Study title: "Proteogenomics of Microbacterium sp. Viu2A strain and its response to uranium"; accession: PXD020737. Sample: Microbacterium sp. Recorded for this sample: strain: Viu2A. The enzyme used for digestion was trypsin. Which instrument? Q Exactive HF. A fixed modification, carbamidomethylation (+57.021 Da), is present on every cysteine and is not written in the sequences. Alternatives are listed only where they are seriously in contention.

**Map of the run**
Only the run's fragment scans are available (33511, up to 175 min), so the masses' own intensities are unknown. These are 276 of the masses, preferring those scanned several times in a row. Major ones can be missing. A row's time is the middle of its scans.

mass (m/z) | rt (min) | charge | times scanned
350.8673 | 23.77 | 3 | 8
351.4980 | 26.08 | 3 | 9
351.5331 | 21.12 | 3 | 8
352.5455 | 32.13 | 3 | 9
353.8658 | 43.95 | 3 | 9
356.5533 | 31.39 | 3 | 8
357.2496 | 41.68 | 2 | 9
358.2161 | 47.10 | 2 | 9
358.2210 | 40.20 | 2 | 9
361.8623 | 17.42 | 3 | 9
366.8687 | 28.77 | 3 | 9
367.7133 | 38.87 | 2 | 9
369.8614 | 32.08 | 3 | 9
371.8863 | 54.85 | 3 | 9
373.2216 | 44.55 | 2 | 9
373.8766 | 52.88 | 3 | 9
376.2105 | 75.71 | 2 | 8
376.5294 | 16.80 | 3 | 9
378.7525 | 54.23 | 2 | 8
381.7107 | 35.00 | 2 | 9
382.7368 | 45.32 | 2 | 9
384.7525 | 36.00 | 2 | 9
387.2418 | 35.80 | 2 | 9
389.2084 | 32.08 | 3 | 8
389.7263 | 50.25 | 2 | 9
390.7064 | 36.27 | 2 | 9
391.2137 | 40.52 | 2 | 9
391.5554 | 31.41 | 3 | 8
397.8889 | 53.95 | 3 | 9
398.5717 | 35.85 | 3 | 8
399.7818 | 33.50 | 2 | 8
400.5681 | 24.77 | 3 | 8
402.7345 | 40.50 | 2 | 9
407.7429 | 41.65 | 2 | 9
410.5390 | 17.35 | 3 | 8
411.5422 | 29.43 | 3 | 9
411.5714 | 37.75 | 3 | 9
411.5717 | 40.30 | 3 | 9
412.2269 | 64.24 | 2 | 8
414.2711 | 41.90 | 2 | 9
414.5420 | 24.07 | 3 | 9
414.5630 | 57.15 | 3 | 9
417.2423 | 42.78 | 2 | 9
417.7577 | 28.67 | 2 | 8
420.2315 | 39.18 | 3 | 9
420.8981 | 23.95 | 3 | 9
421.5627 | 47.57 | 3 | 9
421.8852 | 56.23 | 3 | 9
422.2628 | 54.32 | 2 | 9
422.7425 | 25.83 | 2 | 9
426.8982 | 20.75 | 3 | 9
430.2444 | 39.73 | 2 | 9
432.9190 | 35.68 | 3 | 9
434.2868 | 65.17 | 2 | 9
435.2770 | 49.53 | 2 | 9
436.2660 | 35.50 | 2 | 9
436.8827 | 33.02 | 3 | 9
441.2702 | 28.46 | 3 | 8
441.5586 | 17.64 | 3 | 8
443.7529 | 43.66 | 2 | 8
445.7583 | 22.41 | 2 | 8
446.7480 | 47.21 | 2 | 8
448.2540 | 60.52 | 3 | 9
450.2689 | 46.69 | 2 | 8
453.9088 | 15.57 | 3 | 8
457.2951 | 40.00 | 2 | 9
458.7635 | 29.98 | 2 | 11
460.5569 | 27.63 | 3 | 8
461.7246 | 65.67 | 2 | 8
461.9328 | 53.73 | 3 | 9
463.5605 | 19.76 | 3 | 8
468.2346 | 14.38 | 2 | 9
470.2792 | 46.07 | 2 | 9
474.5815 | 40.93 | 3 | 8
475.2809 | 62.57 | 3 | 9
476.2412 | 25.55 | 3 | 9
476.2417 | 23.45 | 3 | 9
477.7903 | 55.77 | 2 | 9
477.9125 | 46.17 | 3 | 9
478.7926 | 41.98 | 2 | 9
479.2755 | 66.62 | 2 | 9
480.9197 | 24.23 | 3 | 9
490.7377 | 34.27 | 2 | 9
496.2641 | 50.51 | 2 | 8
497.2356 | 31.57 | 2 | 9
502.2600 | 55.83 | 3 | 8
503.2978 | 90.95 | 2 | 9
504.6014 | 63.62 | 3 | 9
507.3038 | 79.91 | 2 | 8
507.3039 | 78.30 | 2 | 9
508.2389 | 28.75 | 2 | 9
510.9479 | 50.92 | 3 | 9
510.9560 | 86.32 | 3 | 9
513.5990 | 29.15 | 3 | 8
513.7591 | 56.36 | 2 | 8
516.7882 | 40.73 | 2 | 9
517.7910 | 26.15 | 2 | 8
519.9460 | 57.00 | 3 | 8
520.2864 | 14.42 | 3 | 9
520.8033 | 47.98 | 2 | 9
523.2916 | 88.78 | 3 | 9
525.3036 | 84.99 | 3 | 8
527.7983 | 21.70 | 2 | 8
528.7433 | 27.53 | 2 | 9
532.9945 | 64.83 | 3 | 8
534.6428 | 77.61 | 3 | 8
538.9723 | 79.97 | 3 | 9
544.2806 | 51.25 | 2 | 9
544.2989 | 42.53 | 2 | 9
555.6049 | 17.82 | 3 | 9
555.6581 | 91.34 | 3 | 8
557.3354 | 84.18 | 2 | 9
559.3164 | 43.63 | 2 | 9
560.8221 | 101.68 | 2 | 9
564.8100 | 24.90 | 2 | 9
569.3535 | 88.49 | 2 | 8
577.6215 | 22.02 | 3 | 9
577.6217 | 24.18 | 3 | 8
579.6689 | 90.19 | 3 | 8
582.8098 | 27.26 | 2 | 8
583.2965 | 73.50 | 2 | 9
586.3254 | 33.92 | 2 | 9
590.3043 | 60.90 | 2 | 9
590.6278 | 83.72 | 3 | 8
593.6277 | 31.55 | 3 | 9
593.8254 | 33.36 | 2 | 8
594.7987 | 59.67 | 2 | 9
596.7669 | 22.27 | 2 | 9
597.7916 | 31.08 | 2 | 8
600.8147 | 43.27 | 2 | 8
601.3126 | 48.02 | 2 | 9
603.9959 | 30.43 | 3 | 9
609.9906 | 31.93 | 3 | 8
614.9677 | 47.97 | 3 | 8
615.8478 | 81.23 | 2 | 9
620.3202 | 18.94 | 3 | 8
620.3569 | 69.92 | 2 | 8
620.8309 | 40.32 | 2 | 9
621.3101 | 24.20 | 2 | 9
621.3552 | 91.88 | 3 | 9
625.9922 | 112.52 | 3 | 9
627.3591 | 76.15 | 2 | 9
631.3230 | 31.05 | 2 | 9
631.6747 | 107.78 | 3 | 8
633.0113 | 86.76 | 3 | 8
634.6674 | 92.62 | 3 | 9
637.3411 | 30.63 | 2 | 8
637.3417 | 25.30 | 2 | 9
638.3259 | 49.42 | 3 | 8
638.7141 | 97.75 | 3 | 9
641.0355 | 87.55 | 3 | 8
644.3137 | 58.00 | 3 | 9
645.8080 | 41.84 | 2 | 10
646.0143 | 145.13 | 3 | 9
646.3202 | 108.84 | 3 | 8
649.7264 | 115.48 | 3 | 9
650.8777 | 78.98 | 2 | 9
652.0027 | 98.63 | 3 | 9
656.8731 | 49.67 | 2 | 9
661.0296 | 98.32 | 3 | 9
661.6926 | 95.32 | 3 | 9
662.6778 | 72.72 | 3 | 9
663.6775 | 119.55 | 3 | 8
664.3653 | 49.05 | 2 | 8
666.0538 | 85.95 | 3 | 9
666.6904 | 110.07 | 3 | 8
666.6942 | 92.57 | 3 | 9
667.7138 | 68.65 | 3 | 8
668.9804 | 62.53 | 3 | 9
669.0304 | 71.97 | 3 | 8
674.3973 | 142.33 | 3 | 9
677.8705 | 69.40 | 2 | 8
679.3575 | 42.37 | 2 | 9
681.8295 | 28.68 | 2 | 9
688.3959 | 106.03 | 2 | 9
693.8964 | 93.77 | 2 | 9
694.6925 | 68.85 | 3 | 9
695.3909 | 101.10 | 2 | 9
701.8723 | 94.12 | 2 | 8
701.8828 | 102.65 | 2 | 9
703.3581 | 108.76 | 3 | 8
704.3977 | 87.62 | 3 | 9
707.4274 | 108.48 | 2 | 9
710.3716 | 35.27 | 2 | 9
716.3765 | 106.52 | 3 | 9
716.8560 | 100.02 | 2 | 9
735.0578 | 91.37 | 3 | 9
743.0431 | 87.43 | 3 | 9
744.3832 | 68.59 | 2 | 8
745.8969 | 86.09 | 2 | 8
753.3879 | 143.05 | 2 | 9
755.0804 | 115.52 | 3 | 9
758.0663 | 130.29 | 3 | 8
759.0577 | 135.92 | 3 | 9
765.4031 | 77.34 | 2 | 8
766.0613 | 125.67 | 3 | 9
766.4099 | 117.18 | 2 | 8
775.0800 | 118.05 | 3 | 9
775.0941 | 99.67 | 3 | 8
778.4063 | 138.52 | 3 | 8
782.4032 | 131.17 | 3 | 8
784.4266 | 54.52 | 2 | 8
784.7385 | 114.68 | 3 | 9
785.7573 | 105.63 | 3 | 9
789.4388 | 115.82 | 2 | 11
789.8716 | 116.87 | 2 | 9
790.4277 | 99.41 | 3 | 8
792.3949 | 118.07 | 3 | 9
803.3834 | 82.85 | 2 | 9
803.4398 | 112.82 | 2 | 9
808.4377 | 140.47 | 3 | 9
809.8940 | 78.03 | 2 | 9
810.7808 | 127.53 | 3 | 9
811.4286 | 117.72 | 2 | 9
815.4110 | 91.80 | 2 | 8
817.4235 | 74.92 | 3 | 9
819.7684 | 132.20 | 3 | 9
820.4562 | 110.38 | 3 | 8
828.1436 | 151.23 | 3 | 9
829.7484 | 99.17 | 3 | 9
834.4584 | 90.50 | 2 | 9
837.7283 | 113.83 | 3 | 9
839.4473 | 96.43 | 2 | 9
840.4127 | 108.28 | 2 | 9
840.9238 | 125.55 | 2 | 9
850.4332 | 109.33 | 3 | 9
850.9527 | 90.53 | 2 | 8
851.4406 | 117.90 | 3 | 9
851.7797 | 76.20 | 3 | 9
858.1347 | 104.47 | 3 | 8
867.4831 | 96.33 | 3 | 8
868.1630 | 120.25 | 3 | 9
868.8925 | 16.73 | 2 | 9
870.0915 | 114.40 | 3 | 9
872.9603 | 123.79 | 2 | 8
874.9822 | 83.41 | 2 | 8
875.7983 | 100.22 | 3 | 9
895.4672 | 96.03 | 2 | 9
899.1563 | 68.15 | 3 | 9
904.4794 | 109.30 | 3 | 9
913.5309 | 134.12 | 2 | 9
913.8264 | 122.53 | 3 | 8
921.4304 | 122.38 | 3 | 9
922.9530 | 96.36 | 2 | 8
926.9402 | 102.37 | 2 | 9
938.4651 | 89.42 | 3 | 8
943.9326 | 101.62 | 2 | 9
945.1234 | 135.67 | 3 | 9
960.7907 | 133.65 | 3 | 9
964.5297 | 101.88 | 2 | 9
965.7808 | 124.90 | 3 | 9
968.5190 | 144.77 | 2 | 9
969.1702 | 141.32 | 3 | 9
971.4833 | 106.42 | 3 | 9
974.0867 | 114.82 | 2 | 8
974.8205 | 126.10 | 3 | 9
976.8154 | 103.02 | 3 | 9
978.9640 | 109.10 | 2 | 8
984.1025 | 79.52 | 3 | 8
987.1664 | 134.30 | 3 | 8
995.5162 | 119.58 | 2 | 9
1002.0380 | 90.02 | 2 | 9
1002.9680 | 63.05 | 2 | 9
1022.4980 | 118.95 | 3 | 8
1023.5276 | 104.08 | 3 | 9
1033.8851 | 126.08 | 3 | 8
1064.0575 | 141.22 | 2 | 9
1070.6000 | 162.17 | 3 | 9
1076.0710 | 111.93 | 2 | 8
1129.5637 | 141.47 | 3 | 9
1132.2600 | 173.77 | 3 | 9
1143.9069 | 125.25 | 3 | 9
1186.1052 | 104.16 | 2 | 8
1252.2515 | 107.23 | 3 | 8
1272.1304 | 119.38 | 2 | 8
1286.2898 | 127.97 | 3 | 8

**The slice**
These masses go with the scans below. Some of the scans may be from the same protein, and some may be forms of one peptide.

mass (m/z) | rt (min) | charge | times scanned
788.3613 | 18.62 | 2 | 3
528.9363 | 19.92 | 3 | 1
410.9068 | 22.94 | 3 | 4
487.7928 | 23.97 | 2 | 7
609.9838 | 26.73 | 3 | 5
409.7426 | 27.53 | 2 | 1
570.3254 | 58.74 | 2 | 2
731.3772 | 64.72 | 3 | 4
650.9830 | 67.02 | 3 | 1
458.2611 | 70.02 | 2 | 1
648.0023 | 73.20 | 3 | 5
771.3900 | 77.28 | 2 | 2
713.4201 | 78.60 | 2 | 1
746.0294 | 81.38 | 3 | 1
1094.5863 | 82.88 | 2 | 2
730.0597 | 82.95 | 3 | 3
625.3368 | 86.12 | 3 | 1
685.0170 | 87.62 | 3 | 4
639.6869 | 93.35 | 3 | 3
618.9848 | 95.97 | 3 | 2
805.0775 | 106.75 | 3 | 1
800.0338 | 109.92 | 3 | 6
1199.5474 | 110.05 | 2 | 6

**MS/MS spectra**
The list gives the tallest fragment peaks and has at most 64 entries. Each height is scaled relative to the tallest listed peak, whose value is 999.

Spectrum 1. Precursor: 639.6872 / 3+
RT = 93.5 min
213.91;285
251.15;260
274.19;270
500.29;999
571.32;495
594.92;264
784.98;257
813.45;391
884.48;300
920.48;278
ID: VPAEHITTALAELAPEVR
Assignment confidence: probable, 90%
Marked peaks: {"int. HI": 251.15, "y2": 274.19, "y4": 500.29, "y5": 571.32, "y7": 813.45, "y8": 884.48, "b9": 920.48}

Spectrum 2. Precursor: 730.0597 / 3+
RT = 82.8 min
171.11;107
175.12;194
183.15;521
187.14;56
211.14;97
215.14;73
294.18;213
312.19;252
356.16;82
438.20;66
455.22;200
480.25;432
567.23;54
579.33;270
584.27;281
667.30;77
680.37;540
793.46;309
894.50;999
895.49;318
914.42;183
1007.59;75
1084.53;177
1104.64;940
ID: VAPSGNVETTQPITLTVYAAR
Assignment confidence: probable, 90%
Marked peaks: {"b2": 171.11, "y1": 175.12, "int. PI-28": 183.15, "int. IT-28": 187.14, "int. PI": 211.14, "int. IT": 215.14, "int. PIT-18": 294.18, "int. PIT": 312.19, "int. PSGN": 356.16, "int. PSGNV": 455.22, "y4": 480.25, "y5": 579.33, "int. PSGNVE": 584.27, "y6": 680.37, "y7": 793.46, "y8": 894.50, "y9": 1007.59, "b11": 1084.53, "y10": 1104.64}

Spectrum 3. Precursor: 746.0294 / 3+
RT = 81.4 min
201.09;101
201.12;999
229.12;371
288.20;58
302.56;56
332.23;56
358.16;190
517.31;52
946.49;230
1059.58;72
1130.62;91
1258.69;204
ID: DLEAEGDTFGAAIAQTEANKGK
Assignment confidence: probable, 90%
Marked peaks: {"int. EA": 201.09, "a2": 201.12, "b2": 229.12, "y3": 332.23, "b3": 358.16, "y5": 517.31, "y9": 946.49, "y10": 1059.58, "y11": 1130.62, "y13": 1258.69}

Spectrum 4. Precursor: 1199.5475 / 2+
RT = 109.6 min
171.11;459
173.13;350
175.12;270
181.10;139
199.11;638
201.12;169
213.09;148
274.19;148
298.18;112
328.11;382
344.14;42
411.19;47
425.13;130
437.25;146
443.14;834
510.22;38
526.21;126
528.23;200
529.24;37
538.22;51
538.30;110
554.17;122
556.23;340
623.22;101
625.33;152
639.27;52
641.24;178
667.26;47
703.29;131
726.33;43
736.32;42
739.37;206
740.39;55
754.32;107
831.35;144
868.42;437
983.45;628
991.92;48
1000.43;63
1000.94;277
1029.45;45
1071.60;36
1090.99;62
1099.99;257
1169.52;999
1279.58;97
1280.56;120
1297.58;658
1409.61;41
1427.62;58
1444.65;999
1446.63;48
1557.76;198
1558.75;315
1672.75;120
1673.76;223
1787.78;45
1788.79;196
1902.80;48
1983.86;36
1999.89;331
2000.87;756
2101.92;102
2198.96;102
ID: SLPTPDDDIFQWDENSTYVR
Assignment confidence: confident, 99%
Marked peaks: {"int. PT-28": 171.11, "a2": 173.13, "y1": 175.12, "int. PT-18": 181.10, "int. PT": 199.11, "b2": 201.12, "int. PD": 213.09, "y2": 274.19, "b3": 298.18, "int. PDD": 328.11, "int. DDI": 344.14, "int. PTPD": 411.19, "y3": 437.25, "int. PDDD": 443.14, "int. PTPDD": 526.21, "y4": 538.30, "int. PDDDI": 556.23, "y5": 625.33, "int. PTPDDD": 641.24, "int. PDDDIF": 703.29, "b7": 726.33, "y6": 739.37, "y7": 868.42, "y8": 983.45, "y16-17(2+)": 991.92, "y16(2+)": 1000.43, "y9": 1169.52, "y10-18": 1279.58, "y10-17": 1280.56, "y10": 1297.58, "y11-17": 1427.62, "y11": 1444.65, "y13": 1672.75, "y13 13C": 1673.76, "y14": 1787.78, "y15": 1902.80, "y16": 1999.89}

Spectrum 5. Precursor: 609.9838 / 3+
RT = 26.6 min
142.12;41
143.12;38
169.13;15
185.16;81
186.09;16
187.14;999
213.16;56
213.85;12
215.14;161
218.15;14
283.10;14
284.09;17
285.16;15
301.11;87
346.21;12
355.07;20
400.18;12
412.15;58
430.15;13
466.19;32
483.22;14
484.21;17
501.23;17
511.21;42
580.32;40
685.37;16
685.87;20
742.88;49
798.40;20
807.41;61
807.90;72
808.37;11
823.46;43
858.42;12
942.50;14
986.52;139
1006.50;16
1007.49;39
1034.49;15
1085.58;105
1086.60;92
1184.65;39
ID: TIEN(deam)GQVVYSRPHQAK
Assignment confidence: confident, 98%
Marked peaks: {"int. GQ": 186.09, "a2": 187.14, "b2": 215.14, "y2": 218.15, "int. GQV": 285.16, "int. N(deam)GQ": 301.11, "y3": 346.21, "int. N(deam)GQV": 400.18, "int. EN(deam)GQ": 430.15, "y5": 580.32, "y12(2+)": 685.37, "y12(2+) 13C": 685.87, "y13(2+)": 742.88, "y14-18(2+)": 798.40, "y14(2+)": 807.41, "y14(2+) 13C": 807.90, "y7": 823.46, "y8": 986.52, "y9": 1085.58, "y10": 1184.65}

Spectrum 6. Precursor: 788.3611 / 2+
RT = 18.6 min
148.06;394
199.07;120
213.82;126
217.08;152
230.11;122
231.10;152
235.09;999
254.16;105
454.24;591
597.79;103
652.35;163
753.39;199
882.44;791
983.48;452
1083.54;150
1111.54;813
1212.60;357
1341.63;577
ID: RPAEPTTETQTESE
Assignment confidence: confident, 99%
Marked peaks: {"y1": 148.06, "y2-18": 217.08, "int. TQ": 230.11, "int. TE": 231.10, "y2": 235.09, "b2": 254.16, "b4": 454.24, "b11-18(2+)": 597.79, "b6": 652.35, "b7": 753.39, "b8": 882.44, "b9": 983.48, "b10": 1111.54, "b11": 1212.60, "b12": 1341.63}

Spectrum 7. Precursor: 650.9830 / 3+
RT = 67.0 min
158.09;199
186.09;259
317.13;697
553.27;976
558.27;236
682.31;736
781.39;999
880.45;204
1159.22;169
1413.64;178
ID: NAMVAAVNDGQVVEGGYTR
Assignment confidence: probable, 90%
Marked peaks: {"a2": 158.09, "b2": 186.09, "b3": 317.13, "y5": 553.27, "b6": 558.27, "y6": 682.31, "y7": 781.39, "y8": 880.45}

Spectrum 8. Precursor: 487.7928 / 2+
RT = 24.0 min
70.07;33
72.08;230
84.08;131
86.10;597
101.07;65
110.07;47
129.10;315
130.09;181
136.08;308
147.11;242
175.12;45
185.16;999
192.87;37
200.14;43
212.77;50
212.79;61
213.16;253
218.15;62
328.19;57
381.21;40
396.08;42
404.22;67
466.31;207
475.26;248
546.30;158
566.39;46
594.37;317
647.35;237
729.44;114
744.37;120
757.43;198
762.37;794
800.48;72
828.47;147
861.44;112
ID: RIPVQYAK
Assignment confidence: confident, 99%
Marked peaks: {"imm. P": 70.07, "imm. V": 72.08, "imm. K-17": 84.08, "imm. L/I": 86.10, "imm. Q": 101.07, "y1-18": 129.10, "y1-17": 130.09, "imm. Y": 136.08, "y1": 147.11, "y2-18": 200.14, "y2": 218.15, "y3": 381.21, "b4": 466.31, "b5": 594.37, "a6": 729.44, "b6": 757.43, "a7": 800.48, "b7": 828.47}
Further peaks fit a co-eluting peptide: LVDTAAATGR, 2+, precursor 487.77. Ions: y1 175.12, b2 213.16, b3 328.19, y4 404.22, y5 475.26, y6 546.30, y7 647.35, y8 762.37, y9 861.44

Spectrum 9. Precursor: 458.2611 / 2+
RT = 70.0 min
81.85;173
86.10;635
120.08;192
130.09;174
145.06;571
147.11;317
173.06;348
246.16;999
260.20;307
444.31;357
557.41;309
ID: DGGELALLK
Assignment confidence: confident, 99%
Marked peaks: {"imm. L/I": 86.10, "y1-17": 130.09, "a2": 145.06, "y1": 147.11, "b2": 173.06, "y2": 260.20, "y4": 444.31, "y5": 557.41}

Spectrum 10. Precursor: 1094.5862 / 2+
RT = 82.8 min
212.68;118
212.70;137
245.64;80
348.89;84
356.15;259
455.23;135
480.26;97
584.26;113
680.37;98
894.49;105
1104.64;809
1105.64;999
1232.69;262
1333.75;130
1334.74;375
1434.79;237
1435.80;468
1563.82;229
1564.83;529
Same neutral mass as scan 2, in a different charge state and at about the same time. The peaks in common include scan 2's y4, y6, y8 and y10.
ID: VAPSGNVETTQPITLTVYAAR
Assignment confidence: probable, 90%
Marked peaks: {"int. PSGN": 356.15, "int. PSGNV": 455.23, "y4": 480.26, "int. PSGNVE": 584.26, "y6": 680.37, "y8": 894.49, "y10": 1104.64, "y10 13C": 1105.64, "y11": 1232.69, "y12": 1333.75, "y13": 1434.79, "y14": 1563.82}

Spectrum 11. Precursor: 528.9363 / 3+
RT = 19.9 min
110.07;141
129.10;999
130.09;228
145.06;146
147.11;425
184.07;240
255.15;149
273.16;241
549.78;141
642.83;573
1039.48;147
ID: GSGVSVHRADCVNVK
Assignment confidence: probable, 90%
Marked peaks: {"imm. H": 110.07, "y1-18": 129.10, "y1-17": 130.09, "b2": 145.06, "y1": 147.11, "b3-18": 184.07, "y9(2+)": 549.78, "y11(2+)": 642.83}

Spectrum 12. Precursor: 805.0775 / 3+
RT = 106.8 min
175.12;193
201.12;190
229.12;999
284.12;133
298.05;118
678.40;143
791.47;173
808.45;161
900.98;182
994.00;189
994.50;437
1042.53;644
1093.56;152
ID: IDTPGEADYYRNGGILQYVLR
Assignment confidence: probable, 90%
Marked peaks: {"y1": 175.12, "a2": 201.12, "b2": 229.12, "int. PGE": 284.12, "y5": 678.40, "y6": 791.47, "y15(2+)": 900.98, "y17(2+)": 994.00, "y17(2+) 13C": 994.50, "y18(2+)": 1042.53}

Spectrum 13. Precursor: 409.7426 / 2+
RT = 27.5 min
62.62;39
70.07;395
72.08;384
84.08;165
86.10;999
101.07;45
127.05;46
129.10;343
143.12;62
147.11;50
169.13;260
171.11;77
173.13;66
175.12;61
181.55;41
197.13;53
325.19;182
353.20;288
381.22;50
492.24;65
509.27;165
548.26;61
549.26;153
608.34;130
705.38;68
ID: IPVQYAK
Assignment confidence: confident, 99%
Marked peaks: {"imm. P": 70.07, "imm. V": 72.08, "imm. K-17": 84.08, "imm. L/I": 86.10, "imm. Q": 101.07, "y1-18": 129.10, "y1": 147.11, "int. PV-28": 169.13, "int. PV": 197.13, "int. PVQ": 325.19, "y6(2+)": 353.20, "y3": 381.22, "y4-17": 492.24, "y4": 509.27, "y5": 608.34}

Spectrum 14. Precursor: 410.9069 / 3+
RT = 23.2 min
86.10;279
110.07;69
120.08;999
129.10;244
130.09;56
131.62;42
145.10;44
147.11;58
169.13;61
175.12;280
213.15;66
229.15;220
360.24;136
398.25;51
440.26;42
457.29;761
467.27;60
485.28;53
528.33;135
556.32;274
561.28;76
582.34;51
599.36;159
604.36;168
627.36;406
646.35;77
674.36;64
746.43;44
ID: RAAVSAAFPGKR
Assignment confidence: confident, 99%
Marked peaks: {"imm. F": 120.08, "y1": 175.12, "y4(2+)": 229.15, "y3": 360.24, "b4": 398.25, "y4-17": 440.26, "y4": 457.29, "b5-18": 467.27, "b5": 485.28, "a6": 528.33, "b6": 556.32, "a7": 599.36, "y5": 604.36, "b7": 627.36, "y7": 746.43}

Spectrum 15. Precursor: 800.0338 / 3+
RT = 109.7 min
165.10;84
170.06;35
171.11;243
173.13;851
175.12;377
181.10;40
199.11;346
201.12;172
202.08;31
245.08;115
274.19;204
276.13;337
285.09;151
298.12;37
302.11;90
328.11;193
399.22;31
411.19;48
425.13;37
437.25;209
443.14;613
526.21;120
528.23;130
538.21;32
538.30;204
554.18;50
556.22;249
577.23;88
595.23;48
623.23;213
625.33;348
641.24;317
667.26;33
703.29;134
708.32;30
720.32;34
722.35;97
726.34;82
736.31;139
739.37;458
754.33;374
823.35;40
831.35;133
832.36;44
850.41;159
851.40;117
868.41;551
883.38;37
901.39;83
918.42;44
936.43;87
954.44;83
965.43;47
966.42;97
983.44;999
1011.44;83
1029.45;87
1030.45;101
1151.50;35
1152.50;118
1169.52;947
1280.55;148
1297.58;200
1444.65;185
Same neutral mass as scan 4, at another charge and at about the same time. Recurring here: that scan's y4, y5, y6, y7, y8, y9, y10 and y11.
ID: SLPTPDDDIFQWDENSTYVR
Assignment confidence: confident, 99%
Marked peaks: {"int. PT-28": 171.11, "a2": 173.13, "y1": 175.12, "int. PT-18": 181.10, "int. PT": 199.11, "b2": 201.12, "int. NS": 202.08, "int. DE": 245.08, "y2": 274.19, "int. FQ": 276.13, "int. WD": 302.11, "int. PDD": 328.11, "b4": 399.22, "int. PTPD": 411.19, "y3": 437.25, "int. PDDD": 443.14, "int. PTPDD": 526.21, "y4": 538.30, "int. PDDDI": 556.22, "y5": 625.33, "int. PTPDDD": 641.24, "int. PDDDIF": 703.29, "b7-18": 708.32, "y6-17": 722.35, "b7": 726.34, "y6": 739.37, "b8-18": 823.35, "y7-18": 850.41, "y7-17": 851.40, "y7": 868.41, "b9-18": 936.43, "b9": 954.44, "y8-18": 965.43, "y8-17": 966.42, "y8": 983.44, "y9-18": 1151.50, "y9-17": 1152.50, "y9": 1169.52, "y10-17": 1280.55, "y10": 1297.58, "y11": 1444.65}

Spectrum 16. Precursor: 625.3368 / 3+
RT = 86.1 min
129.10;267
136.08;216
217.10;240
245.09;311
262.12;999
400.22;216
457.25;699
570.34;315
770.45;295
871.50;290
ID: FNLYQSLHTTVIGPAGR
Assignment confidence: probable, 90%
Marked peaks: {"imm. Y": 136.08, "b2-17": 245.09, "b2": 262.12, "y5": 457.25, "y6": 570.34, "y8": 770.45, "y9": 871.50}

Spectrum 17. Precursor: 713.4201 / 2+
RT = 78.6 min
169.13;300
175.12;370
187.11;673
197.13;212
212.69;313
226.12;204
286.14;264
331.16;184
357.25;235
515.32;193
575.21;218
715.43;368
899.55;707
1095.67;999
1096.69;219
ID: VSGSPVALSLGTPIK
Assignment confidence: probable, 90%
Marked peaks: {"int. PV-28": 169.13, "b2": 187.11, "int. PV": 197.13, "b3-18": 226.12, "b4": 331.16, "y3": 357.25, "y5": 515.32, "y7": 715.43, "y9": 899.55, "y11": 1095.67}

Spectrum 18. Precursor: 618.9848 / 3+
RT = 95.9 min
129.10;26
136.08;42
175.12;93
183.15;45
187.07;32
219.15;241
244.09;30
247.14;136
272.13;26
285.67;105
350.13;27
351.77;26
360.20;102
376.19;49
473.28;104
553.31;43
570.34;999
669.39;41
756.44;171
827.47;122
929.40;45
ID: FVEFYGEGVASVPLANR
Assignment confidence: confident, 99%
Marked peaks: {"imm. Y": 136.08, "y1": 175.12, "int. GE": 187.07, "a2": 219.15, "int. GEG": 244.09, "b2": 247.14, "y2-17": 272.13, "y5(2+)": 285.67, "int. YGE": 350.13, "y3": 360.20, "b3": 376.19, "y4": 473.28, "y5-17": 553.31, "y5": 570.34, "y7": 756.44, "y8": 827.47, "b8": 929.40}

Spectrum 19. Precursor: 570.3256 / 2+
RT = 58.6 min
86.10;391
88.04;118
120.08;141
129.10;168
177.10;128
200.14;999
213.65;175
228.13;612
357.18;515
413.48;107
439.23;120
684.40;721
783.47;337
ID: NLEVPLNNVK
Assignment confidence: probable, 90%
Marked peaks: {"imm. L/I": 86.10, "y1-18": 129.10, "a2": 200.14, "b2": 228.13, "b3": 357.18, "b4-17": 439.23, "y6": 684.40, "y7": 783.47}

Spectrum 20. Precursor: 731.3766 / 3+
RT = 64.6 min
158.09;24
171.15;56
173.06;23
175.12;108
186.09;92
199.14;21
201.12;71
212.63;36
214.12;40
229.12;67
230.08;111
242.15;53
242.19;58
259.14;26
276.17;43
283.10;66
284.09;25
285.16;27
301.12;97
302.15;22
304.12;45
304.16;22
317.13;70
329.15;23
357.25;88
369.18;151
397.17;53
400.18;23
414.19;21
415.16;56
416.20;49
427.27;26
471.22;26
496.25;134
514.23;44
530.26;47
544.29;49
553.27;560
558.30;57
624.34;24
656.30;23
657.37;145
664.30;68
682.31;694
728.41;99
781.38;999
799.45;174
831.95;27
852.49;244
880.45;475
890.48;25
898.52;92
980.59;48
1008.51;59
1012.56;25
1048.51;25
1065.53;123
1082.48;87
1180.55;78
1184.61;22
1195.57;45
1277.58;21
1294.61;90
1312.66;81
Relative to scan 7, this peptide measures about 241.18 Da heavier. Shared peaks include that scan's y5, y6, y7 and y8. Shifted by that mass: scan 7's b2 to 427.27 (b4 here), b3 to 558.30 (b5 here), b6 to 799.45 (b8 here).
ID: LKNAMVAAVNDGQVVEGGYTR
Assignment confidence: confident, 99%
Marked peaks: {"y1-17": 158.09, "int. VV-28": 171.15, "int. DG": 173.06, "y1": 175.12, "int. VV": 199.14, "int. VE-28": 201.12, "int. VN": 214.12, "int. VE": 229.12, "int. ND": 230.08, "int. VAA": 242.15, "b2": 242.19, "y2-17": 259.14, "y2": 276.17, "int. AVN": 285.16, "int. AMV": 302.15, "int. NAM": 317.13, "int. VND": 329.15, "int. AVND": 400.18, "int. NDGQ": 415.16, "int. NAMV": 416.20, "b4": 427.27, "y4": 496.25, "y5": 553.27, "b5": 558.30, "b6": 657.37, "y6-18": 664.30, "y6": 682.31, "b7": 728.41, "y7": 781.38, "b8": 799.45, "y8": 880.45, "b9": 898.52, "y9": 1008.51, "b10": 1012.56, "y10-17": 1048.51, "y10": 1065.53, "y11": 1180.55, "b12": 1184.61, "y12-17": 1277.58, "y12": 1294.61, "b13": 1312.66}
Further peaks fit a co-eluting peptide: QGDIVESGAGADIKPGNNLPLK, 3+, precursor 731.72. Ions: b2 186.09, b3 301.12, y3 357.25, b4 414.19, y8 852.49, y9 980.59

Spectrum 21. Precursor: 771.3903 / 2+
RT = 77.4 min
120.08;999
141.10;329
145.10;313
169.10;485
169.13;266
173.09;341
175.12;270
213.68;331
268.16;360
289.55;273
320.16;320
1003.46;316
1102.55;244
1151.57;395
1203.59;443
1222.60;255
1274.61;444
ID: APVATVDDLDDAIAR
Assignment confidence: probable, 90%
Marked peaks: {"a2": 141.10, "int. AT-28": 145.10, "b2": 169.10, "int. AT": 173.09, "y1": 175.12, "b3": 268.16, "y9": 1003.46, "y10": 1102.55, "y11": 1203.59, "y12": 1274.61}

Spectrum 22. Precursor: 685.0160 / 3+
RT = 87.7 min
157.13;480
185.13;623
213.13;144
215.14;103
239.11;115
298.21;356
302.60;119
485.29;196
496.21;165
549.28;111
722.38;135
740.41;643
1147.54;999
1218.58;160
ID: LALLGETHAPGDTDLSWTR
Assignment confidence: probable, 90%
Marked peaks: {"a2": 157.13, "b2": 185.13, "int. TH": 239.11, "b3": 298.21, "y4": 549.28, "y10": 1147.54, "y11": 1218.58}

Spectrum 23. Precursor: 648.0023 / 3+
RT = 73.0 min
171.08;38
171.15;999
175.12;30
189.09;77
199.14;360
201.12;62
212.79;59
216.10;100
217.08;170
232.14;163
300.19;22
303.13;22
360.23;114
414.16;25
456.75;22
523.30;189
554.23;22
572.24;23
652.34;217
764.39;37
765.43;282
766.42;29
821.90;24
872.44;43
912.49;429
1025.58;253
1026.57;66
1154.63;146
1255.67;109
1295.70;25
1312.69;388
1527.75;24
ID: VVTDSQGTELFLEYKGR
Assignment confidence: confident, 99%
Marked peaks: {"a2": 171.15, "y1": 175.12, "int. TD-28": 189.09, "b2": 199.14, "int. VT": 201.12, "int. SQ": 216.10, "int. TD": 217.08, "y2": 232.14, "b3": 300.19, "y3": 360.23, "y7(2+)": 456.75, "y4": 523.30, "y5": 652.34, "y13(2+)": 764.39, "y6": 765.43, "y14(2+)": 821.90, "y15(2+)": 872.44, "y7": 912.49, "y8": 1025.58, "y9": 1154.63, "y10": 1255.67, "y11": 1312.69}

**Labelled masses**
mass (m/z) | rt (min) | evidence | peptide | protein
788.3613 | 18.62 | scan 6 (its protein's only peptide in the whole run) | RPAEPTTETQTESE | DUF4233 domain-containing protein (A0AAD3X5H0) (rests on one peptide)
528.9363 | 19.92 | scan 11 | GSGVSVHRADCVNVK | Bifunctional (P)ppGpp synthetase/guanosine-3',5'-bis(Diphosphate) 3'-pyrophosphohydrolase (A0ACD4BAH1)
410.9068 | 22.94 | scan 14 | RAAVSAAFPGKR | Xaa-Pro aminopeptidase (A0AAD3ZZT5)
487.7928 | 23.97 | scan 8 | RIPVQYAK | secY
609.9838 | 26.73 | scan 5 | TIEN(deam)GQVVYSRPHQAK | rpmF
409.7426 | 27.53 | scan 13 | IPVQYAK | secY
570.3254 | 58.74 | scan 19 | NLEVPLNNVK | Sphingosine kinase (A0A4Y4B5I1)
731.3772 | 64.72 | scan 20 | LKNAMVAAVNDGQVVEGGYTR | Aconitate hydratase A (A0AAD3X587)
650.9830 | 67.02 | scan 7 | NAMVAAVNDGQVVEGGYTR | Aconitate hydratase A (A0AAD3X587)
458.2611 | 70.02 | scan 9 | DGGELALLK | rsmG
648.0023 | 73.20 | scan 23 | VVTDSQGTELFLEYKGR | rpmF
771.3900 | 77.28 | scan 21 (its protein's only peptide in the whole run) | APVATVDDLDDAIAR | Aldehyde dehydrogenase family protein (A0AAJ5VD67) (rests on one peptide)
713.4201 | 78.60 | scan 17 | VSGSPVALSLGTPIK | FHA domain-containing protein (A0AAD3ZX49)
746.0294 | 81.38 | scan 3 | DLEAEGDTFGAAIAQTEANKGK | a variant or close relative of mtlA
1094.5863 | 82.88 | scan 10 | VAPSGNVETTQPITLTVYAAR | non-specific serine/threonine protein kinase (A0AAJ6AND4)
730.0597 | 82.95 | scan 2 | VAPSGNVETTQPITLTVYAAR | non-specific serine/threonine protein kinase (A0AAJ6AND4)
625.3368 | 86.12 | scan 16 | FNLYQSLHTTVIGPAGR | Bifunctional (P)ppGpp synthetase/guanosine-3',5'-bis(Diphosphate) 3'-pyrophosphohydrolase (A0ACD4BAH1)
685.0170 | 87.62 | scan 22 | LALLGETHAPGDTDLSWTR | Glucose-6-phosphate dehydrogenase assembly protein OpcA (A0ACD4BA87)
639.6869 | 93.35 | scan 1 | VPAEHITTALAELAPEVR | hisD
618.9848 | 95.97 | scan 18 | FVEFYGEGVASVPLANR | Aconitate hydratase A (A0AAD3X587)
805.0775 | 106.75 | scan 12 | IDTPGEADYYRNGGILQYVLR | Aconitate hydratase A (A0AAD3X587)
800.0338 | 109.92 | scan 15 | SLPTPDDDIFQWDENSTYVR | a variant or close relative of Aconitate hydratase A (A0AAD3X587)
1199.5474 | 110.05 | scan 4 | SLPTPDDDIFQWDENSTYVR | a variant or close relative of Aconitate hydratase A (A0AAD3X587)

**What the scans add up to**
- Scans 4, 7, 12, 15, 18 and 20: 5 peptides of Aconitate hydratase A (F6W70_08850, A0AAD3X587, Microbacterium maritypicum) or of its close relatives.
- Scans 5 and 23: 2 peptides of 50S ribosomal protein L32 (rpmF, A0ACD4B1I9, Microbacterium maritypicum). These scans cover residues 32-64 of its 69 residues.
- Scans 8 and 13: 2 peptides of Protein translocase subunit SecY (secY, A0A4Y3QFW6, Microbacterium testaceum). These scans cover residues 258-265 of its 455 residues.
- Scans 11 and 16: 2 peptides of Bifunctional (P)ppGpp synthetase/guanosine-3',5'-bis(Diphosphate) 3'-pyrophosphohydrolase (NMQ05_08710, A0ACD4BAH1, Microbacterium maritypicum). These scans cover residues 324-340 and 636-650 of its 750 residues.